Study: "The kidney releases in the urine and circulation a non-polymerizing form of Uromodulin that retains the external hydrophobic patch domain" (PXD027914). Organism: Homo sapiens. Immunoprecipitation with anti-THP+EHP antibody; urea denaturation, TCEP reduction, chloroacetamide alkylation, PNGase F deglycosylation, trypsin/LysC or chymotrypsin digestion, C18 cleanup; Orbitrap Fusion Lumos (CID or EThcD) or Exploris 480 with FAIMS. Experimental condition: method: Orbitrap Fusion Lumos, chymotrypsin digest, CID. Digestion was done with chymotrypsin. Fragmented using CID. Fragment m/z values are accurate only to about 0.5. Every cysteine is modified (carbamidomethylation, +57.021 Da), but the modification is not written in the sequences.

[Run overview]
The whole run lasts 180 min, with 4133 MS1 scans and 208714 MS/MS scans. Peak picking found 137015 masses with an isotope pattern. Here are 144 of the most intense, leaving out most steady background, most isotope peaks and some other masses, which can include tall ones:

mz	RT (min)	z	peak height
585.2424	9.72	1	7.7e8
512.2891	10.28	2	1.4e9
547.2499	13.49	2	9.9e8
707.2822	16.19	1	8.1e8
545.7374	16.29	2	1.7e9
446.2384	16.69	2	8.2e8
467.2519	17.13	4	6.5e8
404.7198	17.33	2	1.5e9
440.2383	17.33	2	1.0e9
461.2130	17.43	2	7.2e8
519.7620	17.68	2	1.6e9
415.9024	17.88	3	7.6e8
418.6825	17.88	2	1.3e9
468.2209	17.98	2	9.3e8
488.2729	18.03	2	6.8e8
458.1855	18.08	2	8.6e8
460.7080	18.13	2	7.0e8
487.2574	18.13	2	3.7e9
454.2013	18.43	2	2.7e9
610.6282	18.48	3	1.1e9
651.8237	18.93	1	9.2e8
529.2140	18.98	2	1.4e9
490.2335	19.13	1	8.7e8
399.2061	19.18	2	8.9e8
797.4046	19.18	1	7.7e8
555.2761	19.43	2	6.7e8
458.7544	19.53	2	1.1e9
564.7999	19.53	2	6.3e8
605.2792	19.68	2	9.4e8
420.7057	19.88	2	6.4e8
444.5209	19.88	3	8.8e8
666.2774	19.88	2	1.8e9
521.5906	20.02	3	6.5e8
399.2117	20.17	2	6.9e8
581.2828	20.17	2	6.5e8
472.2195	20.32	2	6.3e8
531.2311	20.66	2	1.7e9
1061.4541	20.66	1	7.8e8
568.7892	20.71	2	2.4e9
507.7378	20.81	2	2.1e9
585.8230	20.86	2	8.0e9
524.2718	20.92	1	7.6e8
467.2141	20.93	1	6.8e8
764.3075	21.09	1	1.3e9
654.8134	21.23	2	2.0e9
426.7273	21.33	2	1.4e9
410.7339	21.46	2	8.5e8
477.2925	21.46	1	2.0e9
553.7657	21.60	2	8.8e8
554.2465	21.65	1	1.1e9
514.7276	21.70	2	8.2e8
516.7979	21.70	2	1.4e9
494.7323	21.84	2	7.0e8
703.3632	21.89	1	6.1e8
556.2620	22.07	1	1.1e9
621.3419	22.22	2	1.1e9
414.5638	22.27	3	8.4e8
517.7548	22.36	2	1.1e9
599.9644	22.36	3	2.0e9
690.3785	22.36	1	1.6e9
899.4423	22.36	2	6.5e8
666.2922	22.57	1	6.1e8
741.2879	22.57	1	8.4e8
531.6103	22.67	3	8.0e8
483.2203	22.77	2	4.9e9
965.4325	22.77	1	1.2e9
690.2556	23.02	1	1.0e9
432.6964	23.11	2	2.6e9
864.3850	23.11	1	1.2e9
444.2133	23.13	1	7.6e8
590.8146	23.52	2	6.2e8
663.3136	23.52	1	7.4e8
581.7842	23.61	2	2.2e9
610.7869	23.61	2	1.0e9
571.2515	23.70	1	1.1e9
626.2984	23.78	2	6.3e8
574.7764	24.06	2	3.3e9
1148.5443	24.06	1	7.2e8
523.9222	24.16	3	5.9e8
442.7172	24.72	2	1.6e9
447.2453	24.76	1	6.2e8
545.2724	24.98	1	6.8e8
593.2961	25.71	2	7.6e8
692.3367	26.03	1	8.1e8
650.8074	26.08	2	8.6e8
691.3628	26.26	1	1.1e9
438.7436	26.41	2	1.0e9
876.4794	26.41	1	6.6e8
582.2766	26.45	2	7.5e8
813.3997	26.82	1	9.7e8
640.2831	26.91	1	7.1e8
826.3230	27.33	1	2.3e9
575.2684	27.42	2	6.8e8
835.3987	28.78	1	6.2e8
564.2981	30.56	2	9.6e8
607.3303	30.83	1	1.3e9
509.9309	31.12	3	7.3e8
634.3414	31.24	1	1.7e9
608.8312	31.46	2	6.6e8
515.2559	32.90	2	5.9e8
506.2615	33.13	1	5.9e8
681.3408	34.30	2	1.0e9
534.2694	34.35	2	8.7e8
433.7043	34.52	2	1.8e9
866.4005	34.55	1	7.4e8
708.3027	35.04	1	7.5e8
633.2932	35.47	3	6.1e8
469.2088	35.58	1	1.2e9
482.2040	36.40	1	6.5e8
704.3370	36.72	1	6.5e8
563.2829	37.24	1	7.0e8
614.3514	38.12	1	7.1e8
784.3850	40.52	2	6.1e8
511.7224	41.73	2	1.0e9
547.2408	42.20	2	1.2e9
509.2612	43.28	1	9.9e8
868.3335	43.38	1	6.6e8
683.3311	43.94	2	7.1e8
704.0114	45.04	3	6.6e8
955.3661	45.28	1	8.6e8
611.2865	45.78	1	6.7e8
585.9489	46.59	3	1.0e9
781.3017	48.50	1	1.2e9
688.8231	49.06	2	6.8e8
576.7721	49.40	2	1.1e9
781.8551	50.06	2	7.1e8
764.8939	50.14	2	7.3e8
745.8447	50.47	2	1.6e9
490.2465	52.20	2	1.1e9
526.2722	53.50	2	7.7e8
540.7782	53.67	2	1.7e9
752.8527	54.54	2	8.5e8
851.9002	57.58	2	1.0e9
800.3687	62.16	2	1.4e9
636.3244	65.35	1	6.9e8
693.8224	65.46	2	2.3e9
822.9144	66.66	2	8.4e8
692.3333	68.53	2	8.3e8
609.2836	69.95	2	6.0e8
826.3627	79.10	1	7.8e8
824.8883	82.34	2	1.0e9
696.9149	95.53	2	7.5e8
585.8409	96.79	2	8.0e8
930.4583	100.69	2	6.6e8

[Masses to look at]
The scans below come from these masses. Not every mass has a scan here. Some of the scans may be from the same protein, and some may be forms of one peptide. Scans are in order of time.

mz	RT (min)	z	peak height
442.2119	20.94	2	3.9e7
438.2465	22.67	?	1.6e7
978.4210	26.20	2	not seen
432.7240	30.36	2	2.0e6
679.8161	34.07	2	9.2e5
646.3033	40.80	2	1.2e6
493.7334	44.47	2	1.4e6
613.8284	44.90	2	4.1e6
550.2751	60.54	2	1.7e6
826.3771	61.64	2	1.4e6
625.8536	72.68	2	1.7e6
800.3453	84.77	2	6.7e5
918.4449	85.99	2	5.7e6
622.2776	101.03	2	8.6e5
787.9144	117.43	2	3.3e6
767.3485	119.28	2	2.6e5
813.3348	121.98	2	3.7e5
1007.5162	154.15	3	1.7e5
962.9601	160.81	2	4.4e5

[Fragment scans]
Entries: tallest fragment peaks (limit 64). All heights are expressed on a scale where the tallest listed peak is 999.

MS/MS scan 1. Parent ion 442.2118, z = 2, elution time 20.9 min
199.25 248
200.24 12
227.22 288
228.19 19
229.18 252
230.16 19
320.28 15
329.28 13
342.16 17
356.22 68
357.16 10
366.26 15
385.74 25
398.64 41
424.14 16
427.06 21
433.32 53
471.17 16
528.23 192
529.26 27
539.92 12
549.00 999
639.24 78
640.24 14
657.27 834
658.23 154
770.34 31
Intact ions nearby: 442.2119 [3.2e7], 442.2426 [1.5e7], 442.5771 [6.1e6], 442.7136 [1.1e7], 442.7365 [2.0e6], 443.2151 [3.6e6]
Best hit: QVQGEPPE, probability 95%
Protein: Tyrosine-protein kinase receptor UFO (AXL, P30530)
Peaks accounted for: 342.16 = y3; 528.23 = y5; 356.22 = b3; 227.22 = y2-H2O or y4-H2O²⁺; 433.32 = prec-H2O²⁺; 357.16 = b3 13C; 529.26 = y5 13C

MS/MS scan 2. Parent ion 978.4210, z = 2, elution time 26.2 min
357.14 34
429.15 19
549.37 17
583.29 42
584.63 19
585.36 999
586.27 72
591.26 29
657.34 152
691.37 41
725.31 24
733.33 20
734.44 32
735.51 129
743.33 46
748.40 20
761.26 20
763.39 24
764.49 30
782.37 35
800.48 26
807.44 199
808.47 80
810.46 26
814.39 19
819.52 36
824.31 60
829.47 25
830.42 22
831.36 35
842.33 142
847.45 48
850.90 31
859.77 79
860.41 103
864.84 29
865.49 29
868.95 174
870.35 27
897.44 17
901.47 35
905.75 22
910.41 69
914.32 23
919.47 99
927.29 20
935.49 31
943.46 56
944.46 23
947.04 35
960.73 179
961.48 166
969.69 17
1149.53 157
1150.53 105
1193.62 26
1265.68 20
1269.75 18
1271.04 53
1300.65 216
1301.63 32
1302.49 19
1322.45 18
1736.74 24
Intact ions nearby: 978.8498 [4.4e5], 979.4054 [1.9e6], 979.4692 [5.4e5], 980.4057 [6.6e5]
Best hit: TKDGEQIEQEEDDEKY, probability 60%; else SEVSNSSGETLGADSDLSSN, probability 20%
More than one peptide fits the precursor and some of the fragments.
Protein: Neural cell adhesion molecule 1 (NCAM1, P13591), if the peptide is right
Peaks accounted for (best match): 927.29 = y7; 901.47 = b8; 910.41 = y7-NH3

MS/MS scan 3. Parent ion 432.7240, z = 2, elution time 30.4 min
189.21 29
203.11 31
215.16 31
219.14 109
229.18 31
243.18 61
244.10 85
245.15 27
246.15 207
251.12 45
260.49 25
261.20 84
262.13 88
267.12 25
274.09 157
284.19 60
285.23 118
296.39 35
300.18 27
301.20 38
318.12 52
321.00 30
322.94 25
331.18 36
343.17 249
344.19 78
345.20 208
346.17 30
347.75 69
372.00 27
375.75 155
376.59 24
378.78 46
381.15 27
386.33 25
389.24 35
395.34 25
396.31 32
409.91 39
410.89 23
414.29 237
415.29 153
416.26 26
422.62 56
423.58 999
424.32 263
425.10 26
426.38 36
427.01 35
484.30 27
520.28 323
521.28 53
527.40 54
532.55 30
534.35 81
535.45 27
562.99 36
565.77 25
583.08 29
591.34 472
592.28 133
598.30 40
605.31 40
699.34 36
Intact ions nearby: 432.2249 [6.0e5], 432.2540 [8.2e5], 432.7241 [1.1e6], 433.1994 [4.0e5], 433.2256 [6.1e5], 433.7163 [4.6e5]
Best hit: CLAPRTF, probability 99%
Protein: Protein KPLCE (KPLCE, Q5T750)
Peaks accounted for: 267.12 = y2; 520.28 = y4; 591.34 = y5; 274.09 = b2; 345.20 = b3; 598.30 = b5; 699.34 = b6; 246.15 = a2; 423.58 = prec-H2O²⁺; 521.28 = y4 13C; 592.28 = y5 13C

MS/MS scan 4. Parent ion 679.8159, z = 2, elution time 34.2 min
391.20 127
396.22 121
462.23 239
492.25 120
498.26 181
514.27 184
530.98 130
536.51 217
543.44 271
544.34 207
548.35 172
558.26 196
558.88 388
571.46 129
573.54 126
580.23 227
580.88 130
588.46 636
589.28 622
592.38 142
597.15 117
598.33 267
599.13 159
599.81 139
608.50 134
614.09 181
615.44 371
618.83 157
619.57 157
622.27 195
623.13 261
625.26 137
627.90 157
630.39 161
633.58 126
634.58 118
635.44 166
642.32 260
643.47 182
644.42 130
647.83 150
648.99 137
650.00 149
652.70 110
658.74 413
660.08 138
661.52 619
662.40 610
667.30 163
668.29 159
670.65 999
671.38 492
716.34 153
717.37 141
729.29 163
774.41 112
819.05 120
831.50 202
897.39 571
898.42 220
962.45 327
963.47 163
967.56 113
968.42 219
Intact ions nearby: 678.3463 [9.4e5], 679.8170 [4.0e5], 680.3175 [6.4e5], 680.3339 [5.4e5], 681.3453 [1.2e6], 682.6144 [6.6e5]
Best hit: YVQAPASGSTSQY, probability 99%
Protein: Protein KPLCE (KPLCE, Q5T750)
Peaks accounted for: 498.26 = y4; 642.32 = y6; 729.29 = y7; 897.39 = y9; 968.42 = y10; 391.20 = b3; 462.23 = b4; 630.39 = b6; 774.41 = b8; 962.45 = b10; 625.26 = y6-NH3; 670.65 = prec-H2O²⁺; 898.42 = y9 13C; 963.47 = b10 13C

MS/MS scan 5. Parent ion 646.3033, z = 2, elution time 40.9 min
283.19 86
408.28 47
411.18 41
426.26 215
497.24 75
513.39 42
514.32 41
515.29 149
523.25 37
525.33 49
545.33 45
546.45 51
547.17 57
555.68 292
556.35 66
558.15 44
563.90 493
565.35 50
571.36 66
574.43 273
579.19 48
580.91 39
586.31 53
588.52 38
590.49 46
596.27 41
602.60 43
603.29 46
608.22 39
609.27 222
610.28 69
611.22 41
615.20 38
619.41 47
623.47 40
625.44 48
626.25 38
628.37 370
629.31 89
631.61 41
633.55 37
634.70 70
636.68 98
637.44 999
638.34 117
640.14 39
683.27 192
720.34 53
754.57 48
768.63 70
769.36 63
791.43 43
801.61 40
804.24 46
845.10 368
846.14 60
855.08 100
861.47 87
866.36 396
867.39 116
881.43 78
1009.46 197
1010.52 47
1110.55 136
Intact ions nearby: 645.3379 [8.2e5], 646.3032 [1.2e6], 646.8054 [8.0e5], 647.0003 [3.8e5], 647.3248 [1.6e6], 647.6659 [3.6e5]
Best hit: VTGPAPCPTQTY, probability 99%
Protein: Protein KPLCE (KPLCE, Q5T750)
Peaks accounted for: 283.19 = y2; 411.18 = y3; 609.27 = y5; 769.36 = y6; 866.36 = y7; 426.26 = b5; 523.25 = b6; 683.27 = b7; 881.43 = b9; 1009.46 = b10; 1110.55 = b11; 408.28 = b5-H2O; 637.44 = prec-H2O²⁺; 610.28 = y5 13C; 867.39 = y7 13C; 1010.52 = b10 13C

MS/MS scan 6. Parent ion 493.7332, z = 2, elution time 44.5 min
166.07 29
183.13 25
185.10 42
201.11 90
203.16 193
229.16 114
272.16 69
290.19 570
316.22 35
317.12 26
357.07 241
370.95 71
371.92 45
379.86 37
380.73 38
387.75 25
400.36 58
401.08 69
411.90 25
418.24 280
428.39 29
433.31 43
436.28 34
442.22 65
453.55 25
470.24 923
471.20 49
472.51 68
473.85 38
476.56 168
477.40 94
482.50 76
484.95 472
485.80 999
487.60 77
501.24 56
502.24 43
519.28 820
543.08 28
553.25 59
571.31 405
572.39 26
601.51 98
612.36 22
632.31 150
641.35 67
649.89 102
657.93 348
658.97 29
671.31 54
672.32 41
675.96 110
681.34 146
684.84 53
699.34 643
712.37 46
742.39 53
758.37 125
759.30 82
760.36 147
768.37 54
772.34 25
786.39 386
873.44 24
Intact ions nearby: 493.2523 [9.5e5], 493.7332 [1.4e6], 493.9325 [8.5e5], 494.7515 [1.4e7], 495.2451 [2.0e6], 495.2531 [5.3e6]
Best hit: ISDEGRYF, probability 80%
Peaks accounted for: 166.07 = y1; 671.31 = y5; 786.39 = y6; 201.11 = b2; 316.22 = b3; 183.13 = b2-H2O

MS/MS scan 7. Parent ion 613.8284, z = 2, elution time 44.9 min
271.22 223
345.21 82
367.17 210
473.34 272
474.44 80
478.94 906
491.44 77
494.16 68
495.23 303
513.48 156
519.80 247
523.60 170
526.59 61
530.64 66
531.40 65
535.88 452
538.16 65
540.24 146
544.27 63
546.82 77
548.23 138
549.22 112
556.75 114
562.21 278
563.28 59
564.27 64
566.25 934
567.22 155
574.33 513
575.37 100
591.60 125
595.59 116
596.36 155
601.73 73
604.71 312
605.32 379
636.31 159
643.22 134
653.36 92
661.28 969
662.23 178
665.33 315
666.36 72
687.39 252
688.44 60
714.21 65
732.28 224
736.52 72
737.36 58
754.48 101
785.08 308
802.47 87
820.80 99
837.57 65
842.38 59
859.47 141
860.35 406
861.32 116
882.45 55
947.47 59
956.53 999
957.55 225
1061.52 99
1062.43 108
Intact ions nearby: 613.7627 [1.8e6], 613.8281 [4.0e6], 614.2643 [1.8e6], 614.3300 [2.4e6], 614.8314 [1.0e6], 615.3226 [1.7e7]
Best hit: VGNPGN(deam)ITGARGL, probability 99%
Protein: Tyrosine-protein kinase receptor UFO (AXL, P30530)
Peaks accounted for: 345.21 = y3; 473.34 = y5; 574.33 = y6; 687.39 = y7; 802.47 = y8; 859.47 = y9; 956.53 = y10; 478.94 = y10²⁺; 535.88 = y11²⁺; 564.27 = y12²⁺; 271.22 = b3; 540.24 = b6; 653.36 = b7; 754.48 = b8; 882.45 = b10; 519.80 = b11²⁺; 842.38 = y9-NH3; 636.31 = b7-NH3; 736.52 = b8-H2O; 605.32 = prec-H2O²⁺; 474.44 = y5 13C; 575.37 = y6 13C; 688.44 = y7 13C; 957.55 = y10 13C

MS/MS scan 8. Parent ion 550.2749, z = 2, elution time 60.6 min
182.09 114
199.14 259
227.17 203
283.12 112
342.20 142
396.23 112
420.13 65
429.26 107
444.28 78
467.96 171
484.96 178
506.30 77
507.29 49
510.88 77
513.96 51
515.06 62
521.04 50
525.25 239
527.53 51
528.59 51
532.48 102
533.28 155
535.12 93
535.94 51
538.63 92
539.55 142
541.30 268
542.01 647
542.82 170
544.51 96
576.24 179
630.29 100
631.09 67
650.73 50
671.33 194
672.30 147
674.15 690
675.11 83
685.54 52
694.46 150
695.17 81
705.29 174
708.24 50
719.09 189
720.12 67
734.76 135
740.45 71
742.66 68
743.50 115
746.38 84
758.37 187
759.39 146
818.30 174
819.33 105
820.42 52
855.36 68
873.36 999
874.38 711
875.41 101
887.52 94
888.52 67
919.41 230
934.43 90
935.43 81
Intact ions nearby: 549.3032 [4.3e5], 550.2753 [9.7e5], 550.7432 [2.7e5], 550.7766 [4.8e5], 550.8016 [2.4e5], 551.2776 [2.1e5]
Best hit: LIDSPGHVDF, probability 99%
Protein: Elongation factor 2 (EEF2, P13639) (or a close relative)
Peaks accounted for: 671.33 = y6; 758.37 = y7; 873.36 = y8; 227.17 = b2; 342.20 = b3; 429.26 = b4; 934.43 = b9; 740.45 = y7-H2O; 855.36 = y8-H2O; 199.14 = a2; 541.30 = prec-H2O²⁺; 874.38 = y8 13C

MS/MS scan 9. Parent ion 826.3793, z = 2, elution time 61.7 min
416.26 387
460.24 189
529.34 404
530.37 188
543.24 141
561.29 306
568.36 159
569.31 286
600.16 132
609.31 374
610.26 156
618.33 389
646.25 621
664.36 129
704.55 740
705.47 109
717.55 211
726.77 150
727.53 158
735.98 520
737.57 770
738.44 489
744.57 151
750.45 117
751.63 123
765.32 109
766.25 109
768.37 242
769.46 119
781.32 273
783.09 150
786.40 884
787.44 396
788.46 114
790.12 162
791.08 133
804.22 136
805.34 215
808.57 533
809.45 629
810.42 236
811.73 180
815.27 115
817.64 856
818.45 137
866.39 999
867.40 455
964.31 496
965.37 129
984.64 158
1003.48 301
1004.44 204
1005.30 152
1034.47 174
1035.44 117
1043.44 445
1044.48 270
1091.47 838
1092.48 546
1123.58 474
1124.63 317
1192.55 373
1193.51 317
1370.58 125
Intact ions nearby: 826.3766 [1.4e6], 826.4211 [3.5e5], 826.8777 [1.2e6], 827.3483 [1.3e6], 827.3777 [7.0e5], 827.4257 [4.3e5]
Against scan 5, the neutral mass is about 360.15 Da heavier. Shared peaks include that scan's y5 and y7. Shifted by that mass: that scan's b5 to 786.40 (b8 here), b7 to 1043.44 (b10 here).
Best hit: TVCVTGPAPCPTQTY, probability 90%
Protein: Protein KPLCE (KPLCE, Q5T750)
Peaks accounted for: 609.31 = y5; 866.39 = y7; 1034.47 = y9; 1091.47 = y10; 1192.55 = y11; 460.24 = b4; 561.29 = b5; 618.33 = b6; 786.40 = b8; 1043.44 = b10; 543.24 = b5-H2O; 768.37 = b8-H2O; 817.64 = prec-H2O²⁺; 610.26 = y5 13C; 787.44 = b8 13C; 867.40 = y7 13C; 1035.44 = y9 13C; 1044.48 = b10 13C; 1092.48 = y10 13C; 1193.51 = y11 13C

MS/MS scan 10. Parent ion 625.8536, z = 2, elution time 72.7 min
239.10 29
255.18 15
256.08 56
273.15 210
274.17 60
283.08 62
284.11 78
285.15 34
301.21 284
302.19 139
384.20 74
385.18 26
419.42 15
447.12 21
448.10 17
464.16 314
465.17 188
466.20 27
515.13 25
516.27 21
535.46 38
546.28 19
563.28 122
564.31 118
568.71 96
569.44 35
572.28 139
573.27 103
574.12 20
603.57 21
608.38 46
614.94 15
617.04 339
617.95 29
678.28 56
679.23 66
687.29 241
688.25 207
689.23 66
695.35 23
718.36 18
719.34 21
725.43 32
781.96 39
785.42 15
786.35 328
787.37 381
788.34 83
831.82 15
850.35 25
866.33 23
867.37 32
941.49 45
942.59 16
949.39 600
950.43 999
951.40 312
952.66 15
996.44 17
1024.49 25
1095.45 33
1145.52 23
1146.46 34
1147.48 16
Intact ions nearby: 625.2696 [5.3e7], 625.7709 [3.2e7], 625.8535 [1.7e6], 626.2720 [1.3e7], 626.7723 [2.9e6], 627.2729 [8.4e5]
Best hit: ILTDITKGVQY, probability 50%; else FRLFNSTRLP, probability 15%
More than one peptide fits the precursor and some of the fragments.
Protein: Elongation factor 2 (EEF2, P13639), if the peptide is right
Peaks accounted for (best match): 695.35 = y6; 1024.49 = y9; 569.44 = y10²⁺; 941.49 = b9; 678.28 = y6-NH3; 617.04 = prec-H2O²⁺; 942.59 = b9 13C

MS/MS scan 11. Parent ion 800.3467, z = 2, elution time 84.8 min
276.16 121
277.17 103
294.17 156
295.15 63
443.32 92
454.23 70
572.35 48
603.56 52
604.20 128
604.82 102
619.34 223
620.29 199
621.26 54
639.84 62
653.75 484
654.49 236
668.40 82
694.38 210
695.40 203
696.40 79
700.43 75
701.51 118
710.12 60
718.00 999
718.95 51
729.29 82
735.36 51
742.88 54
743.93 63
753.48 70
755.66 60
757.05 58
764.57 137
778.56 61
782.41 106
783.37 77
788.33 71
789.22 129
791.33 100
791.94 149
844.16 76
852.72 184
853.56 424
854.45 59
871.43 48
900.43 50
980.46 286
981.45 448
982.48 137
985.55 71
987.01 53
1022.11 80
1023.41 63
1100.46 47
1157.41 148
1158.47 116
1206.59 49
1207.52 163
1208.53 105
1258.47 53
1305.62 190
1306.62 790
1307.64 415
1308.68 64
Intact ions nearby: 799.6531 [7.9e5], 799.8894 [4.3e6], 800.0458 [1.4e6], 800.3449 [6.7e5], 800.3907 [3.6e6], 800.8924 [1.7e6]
Best hit: LEVTPDSENDFGNY, probability 75%
Protein: Neural cell adhesion molecule 1 (NCAM1, P13591), if the peptide is right
Peaks accounted for: 729.29 = y6; 1157.41 = y10; 1258.47 = y11; 443.32 = b4; 871.43 = b8; 985.55 = b9; 1100.46 = b10; 791.33 = prec-H2O²⁺; 1158.47 = y10 13C

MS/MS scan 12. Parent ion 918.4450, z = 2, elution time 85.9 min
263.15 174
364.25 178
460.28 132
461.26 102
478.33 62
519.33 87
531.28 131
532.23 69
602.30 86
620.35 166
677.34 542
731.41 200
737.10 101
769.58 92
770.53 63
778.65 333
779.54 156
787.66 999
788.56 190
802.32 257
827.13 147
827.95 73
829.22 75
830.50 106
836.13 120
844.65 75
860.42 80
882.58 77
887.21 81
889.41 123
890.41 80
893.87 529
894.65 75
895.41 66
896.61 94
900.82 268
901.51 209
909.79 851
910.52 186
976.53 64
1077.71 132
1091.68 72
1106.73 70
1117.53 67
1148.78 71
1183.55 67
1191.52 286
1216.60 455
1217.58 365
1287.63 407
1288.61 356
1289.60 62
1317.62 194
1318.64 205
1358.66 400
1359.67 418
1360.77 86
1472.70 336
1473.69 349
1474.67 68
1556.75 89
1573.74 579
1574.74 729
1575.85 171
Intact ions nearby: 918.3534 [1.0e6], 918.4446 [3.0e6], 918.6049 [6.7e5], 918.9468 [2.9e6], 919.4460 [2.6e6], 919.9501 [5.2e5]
Best hit: FLEEPEDRTVAANTPF, probability 99%
Protein: Tyrosine-protein kinase receptor UFO (AXL, P30530)
Peaks accounted for: 263.15 = y2; 364.25 = y3; 478.33 = y4; 620.35 = y6; 976.53 = y9; 1091.68 = y10; 1317.62 = y12; 519.33 = b4; 860.42 = b7; 1117.53 = b9; 1216.60 = b10; 1287.63 = b11; 1358.66 = b12; 1472.70 = b13; 737.10 = b13²⁺; 1573.74 = b14; 460.28 = y4-H2O; 531.28 = y5-H2O; 602.30 = y6-H2O; 802.32 = y8-H2O; 1556.75 = b14-NH3; 836.13 = b15²⁺ or y15-H2O²⁺; 909.79 = prec-H2O²⁺; 1217.58 = b10 13C; 1288.61 = b11 13C; 1359.67 = b12 13C; 1473.69 = b13 13C

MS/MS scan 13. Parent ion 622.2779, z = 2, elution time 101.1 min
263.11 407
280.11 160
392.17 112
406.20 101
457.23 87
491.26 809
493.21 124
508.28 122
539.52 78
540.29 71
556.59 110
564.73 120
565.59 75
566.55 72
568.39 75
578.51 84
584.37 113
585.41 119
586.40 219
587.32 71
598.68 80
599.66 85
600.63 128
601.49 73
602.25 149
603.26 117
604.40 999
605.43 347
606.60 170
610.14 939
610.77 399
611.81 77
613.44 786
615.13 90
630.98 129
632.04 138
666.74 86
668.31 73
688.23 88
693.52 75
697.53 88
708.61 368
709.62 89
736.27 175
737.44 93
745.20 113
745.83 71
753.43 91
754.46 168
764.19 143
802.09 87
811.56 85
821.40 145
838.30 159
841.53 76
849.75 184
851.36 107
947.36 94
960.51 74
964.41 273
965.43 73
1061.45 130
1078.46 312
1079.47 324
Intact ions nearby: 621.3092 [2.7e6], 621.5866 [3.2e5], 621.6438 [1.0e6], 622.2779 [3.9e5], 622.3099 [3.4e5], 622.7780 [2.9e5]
Best hit: YELSENDLNF, probability 99%
Protein: Elongation factor 2 (EEF2, P13639)
Peaks accounted for: 280.11 = y2; 508.28 = y4; 838.30 = y7; 406.20 = b3; 493.21 = b4; 736.27 = b6; 851.36 = b7; 964.41 = b8; 1078.46 = b9; 263.11 = y2-NH3; 947.36 = b8-NH3; 1061.45 = b9-NH3; 613.44 = prec-H2O²⁺; 737.44 = b6 13C; 965.43 = b8 13C

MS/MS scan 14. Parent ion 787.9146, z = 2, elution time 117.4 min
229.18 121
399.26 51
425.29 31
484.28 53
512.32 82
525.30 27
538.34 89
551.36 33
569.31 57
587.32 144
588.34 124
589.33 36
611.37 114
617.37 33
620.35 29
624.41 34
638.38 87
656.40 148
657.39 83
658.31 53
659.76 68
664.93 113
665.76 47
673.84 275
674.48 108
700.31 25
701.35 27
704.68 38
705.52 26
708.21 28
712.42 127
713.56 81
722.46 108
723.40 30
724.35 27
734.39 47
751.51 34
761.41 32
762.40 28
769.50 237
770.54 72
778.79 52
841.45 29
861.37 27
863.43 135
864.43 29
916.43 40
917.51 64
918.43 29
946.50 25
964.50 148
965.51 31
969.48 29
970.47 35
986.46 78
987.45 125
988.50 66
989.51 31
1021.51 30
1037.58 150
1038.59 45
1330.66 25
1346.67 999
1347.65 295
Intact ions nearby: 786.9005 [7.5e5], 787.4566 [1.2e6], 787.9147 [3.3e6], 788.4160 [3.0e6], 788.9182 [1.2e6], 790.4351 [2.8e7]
Best hit: THWLPVETPEGVPL, probability 99%
Protein: Tyrosine-protein kinase receptor UFO (AXL, P30530)
Peaks accounted for: 229.18 = y2; 611.37 = y6; 712.42 = y7; 841.45 = y8; 1037.58 = y10; 425.29 = b3; 538.34 = b4; 734.39 = b6; 863.43 = b7; 964.50 = b8; 1346.67 = b12; 673.84 = b12²⁺; 722.46 = b13²⁺; 617.37 = b5-H2O; 946.50 = b8-H2O; 864.43 = b7 13C; 965.51 = b8 13C; 1038.59 = y10 13C; 1347.65 = b12 13C

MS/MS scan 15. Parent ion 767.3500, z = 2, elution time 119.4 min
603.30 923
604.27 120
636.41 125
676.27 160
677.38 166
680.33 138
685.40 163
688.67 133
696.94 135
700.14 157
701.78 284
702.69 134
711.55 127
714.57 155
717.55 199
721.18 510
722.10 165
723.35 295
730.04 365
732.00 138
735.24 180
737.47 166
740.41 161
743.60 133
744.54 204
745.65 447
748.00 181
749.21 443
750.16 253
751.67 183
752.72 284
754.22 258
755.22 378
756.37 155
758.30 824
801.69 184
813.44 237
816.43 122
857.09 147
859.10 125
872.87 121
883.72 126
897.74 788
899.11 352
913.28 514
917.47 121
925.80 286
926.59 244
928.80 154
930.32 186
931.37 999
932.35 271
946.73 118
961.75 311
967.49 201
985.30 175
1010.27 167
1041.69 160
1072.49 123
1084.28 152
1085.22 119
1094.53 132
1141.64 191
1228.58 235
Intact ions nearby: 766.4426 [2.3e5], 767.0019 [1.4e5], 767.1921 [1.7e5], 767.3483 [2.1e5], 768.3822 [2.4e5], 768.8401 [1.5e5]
Best hit: TCEASGDPIPSITW, probability 90%
Protein: Neural cell adhesion molecule 1 (NCAM1, P13591)
Peaks accounted for: 603.30 = y5; 813.44 = y7; 1072.49 = y10; 721.18 = b7; 931.37 = b9; 1228.58 = b12; 967.49 = y9-H2O; 758.30 = prec-H2O²⁺; 604.27 = y5 13C; 722.10 = b7 13C; 932.35 = b9 13C

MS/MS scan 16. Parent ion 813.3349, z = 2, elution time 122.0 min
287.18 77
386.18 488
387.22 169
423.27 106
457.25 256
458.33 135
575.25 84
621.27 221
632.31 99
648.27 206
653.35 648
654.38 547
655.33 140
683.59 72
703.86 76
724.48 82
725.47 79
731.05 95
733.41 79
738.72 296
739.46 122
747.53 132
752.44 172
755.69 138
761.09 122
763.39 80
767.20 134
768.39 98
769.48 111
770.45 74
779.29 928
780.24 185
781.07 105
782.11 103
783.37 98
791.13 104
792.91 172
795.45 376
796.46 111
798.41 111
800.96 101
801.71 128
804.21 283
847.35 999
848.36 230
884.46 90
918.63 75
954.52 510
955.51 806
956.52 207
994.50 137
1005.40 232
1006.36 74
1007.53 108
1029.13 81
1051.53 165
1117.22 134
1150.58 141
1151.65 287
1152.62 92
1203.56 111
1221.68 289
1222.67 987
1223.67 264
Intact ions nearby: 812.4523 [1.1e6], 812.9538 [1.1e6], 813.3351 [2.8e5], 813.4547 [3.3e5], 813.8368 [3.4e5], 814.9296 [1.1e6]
Best hit: VCDAEGFPEPTMSW, probability 90%
Protein: Neural cell adhesion molecule 1 (NCAM1, P13591)
Peaks accounted for: 423.27 = y3; 621.27 = y5; 847.35 = y7; 994.50 = y8; 1051.53 = y9; 575.25 = b5; 632.31 = b6; 779.29 = b7; 1005.40 = b9; 1203.56 = b11; 733.41 = y6-NH3; 804.21 = prec-H2O²⁺; 780.24 = b7 13C; 848.36 = y7 13C; 1006.36 = b9 13C

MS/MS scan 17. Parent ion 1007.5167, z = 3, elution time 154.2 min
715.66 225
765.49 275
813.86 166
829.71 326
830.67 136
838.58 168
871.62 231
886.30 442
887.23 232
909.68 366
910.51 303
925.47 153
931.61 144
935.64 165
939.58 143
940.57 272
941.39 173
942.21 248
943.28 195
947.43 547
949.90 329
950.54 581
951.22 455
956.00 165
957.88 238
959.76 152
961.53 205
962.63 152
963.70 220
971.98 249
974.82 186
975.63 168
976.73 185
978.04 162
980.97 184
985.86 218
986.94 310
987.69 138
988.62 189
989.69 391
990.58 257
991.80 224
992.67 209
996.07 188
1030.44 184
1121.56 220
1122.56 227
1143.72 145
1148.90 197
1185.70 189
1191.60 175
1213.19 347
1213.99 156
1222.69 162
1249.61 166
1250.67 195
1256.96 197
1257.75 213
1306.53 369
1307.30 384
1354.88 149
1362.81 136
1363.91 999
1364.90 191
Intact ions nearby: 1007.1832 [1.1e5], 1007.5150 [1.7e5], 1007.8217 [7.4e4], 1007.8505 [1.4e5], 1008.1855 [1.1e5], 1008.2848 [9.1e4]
Best hit: TAQPRLM(ox)EPIYLVEIQCPEQVVGGIY isolated at M+1, probability 80%; else TAQ(deam)PRLM(ox)EPIYLVEIQCPEQVVGGIY, probability 5%
Deamidation and a 13C precursor both add about 1 Da.
Protein: Elongation factor 2 (EEF2, P13639)
Peaks accounted for (best match): 961.53 = y9; 1121.56 = y10; 1249.61 = y11; 1362.81 = y12; 715.66 = b12²⁺; 829.71 = b14²⁺; 886.30 = b15²⁺; 949.90 = b16²⁺; 1256.96 = b21²⁺; 1306.53 = b22²⁺; 925.47 = b8-H2O; 962.63 = y9 13C

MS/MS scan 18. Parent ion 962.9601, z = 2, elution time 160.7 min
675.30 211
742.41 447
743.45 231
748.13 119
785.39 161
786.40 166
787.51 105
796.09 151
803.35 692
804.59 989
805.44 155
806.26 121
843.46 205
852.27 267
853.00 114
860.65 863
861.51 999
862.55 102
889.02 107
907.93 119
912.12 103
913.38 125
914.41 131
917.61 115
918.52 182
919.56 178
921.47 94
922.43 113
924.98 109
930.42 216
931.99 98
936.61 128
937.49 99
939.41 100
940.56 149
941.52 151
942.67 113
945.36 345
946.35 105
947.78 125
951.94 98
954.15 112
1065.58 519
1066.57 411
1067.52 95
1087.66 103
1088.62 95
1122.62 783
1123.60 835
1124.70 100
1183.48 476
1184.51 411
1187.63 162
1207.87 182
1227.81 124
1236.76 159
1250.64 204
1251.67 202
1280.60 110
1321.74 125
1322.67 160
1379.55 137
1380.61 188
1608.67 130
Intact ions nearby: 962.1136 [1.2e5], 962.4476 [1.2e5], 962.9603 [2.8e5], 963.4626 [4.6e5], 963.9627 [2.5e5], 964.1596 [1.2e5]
Best hit: N(deam)LSCQAQGPPEPVDLLW, probability 65%; else NLSCQ(deam)AQGPPEPVDLLW, probability 15%
The fragments leave the site open.
Protein: Tyrosine-protein kinase receptor UFO (AXL, P30530), if the peptide is right
Peaks accounted for (best match): 742.41 = y6; 1065.58 = y9; 1122.62 = y10; 1250.64 = y11; 1321.74 = y12; 675.30 = b6; 803.35 = b7; 1183.48 = b11; 1280.60 = b12; 1379.55 = b13; 785.39 = b7-H2O; 786.40 = b7-NH3; 939.41 = b9-H2O; 954.15 = prec-H2O²⁺; 743.45 = y6 13C; 787.51 = b7-NH3 13C; 1066.57 = y9 13C; 1184.51 = b11 13C; 1251.67 = y11 13C

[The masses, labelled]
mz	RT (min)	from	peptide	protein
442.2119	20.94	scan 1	QVQGEPPE	AXL
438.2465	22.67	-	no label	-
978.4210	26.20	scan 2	TKDGEQIEQEEDDEKY (uncertain)	NCAM1, if the peptide is right
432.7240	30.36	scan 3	CLAPRTF	KPLCE
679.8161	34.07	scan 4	YVQAPASGSTSQY	KPLCE
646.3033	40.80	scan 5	VTGPAPCPTQTY	KPLCE
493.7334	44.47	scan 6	ISDEGRYF (uncertain)	-
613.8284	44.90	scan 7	VGNPGN(deam)ITGARGL	AXL
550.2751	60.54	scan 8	LIDSPGHVDF	EEF2 (or a close relative)
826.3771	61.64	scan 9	TVCVTGPAPCPTQTY	KPLCE
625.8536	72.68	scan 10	ILTDITKGVQY (uncertain)	EEF2, if the peptide is right
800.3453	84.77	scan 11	LEVTPDSENDFGNY (uncertain)	NCAM1, if the peptide is right
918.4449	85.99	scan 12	FLEEPEDRTVAANTPF	AXL
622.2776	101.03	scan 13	YELSENDLNF	EEF2
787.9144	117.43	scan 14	THWLPVETPEGVPL	AXL
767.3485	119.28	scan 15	TCEASGDPIPSITW	NCAM1
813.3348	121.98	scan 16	VCDAEGFPEPTMSW	NCAM1
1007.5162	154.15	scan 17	TAQPRLM(ox)EPIYLVEIQCPEQVVGGIY isolated at M+1 (uncertain)	EEF2
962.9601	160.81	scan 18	N(deam)LSCQAQGPPEPVDLLW (uncertain)	AXL, if the peptide is right

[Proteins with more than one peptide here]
- Scans 1, 7, 12 and 14: 4 peptides of Tyrosine-protein kinase receptor UFO (AXL, P30530). These scans cover residues 38-50, 59-66, 141-156 and 321-334 of its 894 residues. Scan 18 may belong here too.
- Scans 3, 4, 5 and 9: 4 peptides of Protein KPLCE (KPLCE, Q5T750). These scans cover residues 41-55, 144-156 and 172-178 of its 250 residues.
- Scans 8, 13 and 17: 3 peptides of Elongation factor 2 (EEF2, P13639). These scans cover residues 79-88, 102-111 and 735-760 of its 858 residues. 1 of the peptides could also come from a close relative. Scan 10 may belong here too.
- Scans 15 and 16: 2 peptides of Neural cell adhesion molecule 1 (NCAM1, P13591). These scans cover residues 234-247 and 328-341 of its 858 residues. Scans 2 and 11 may belong here too.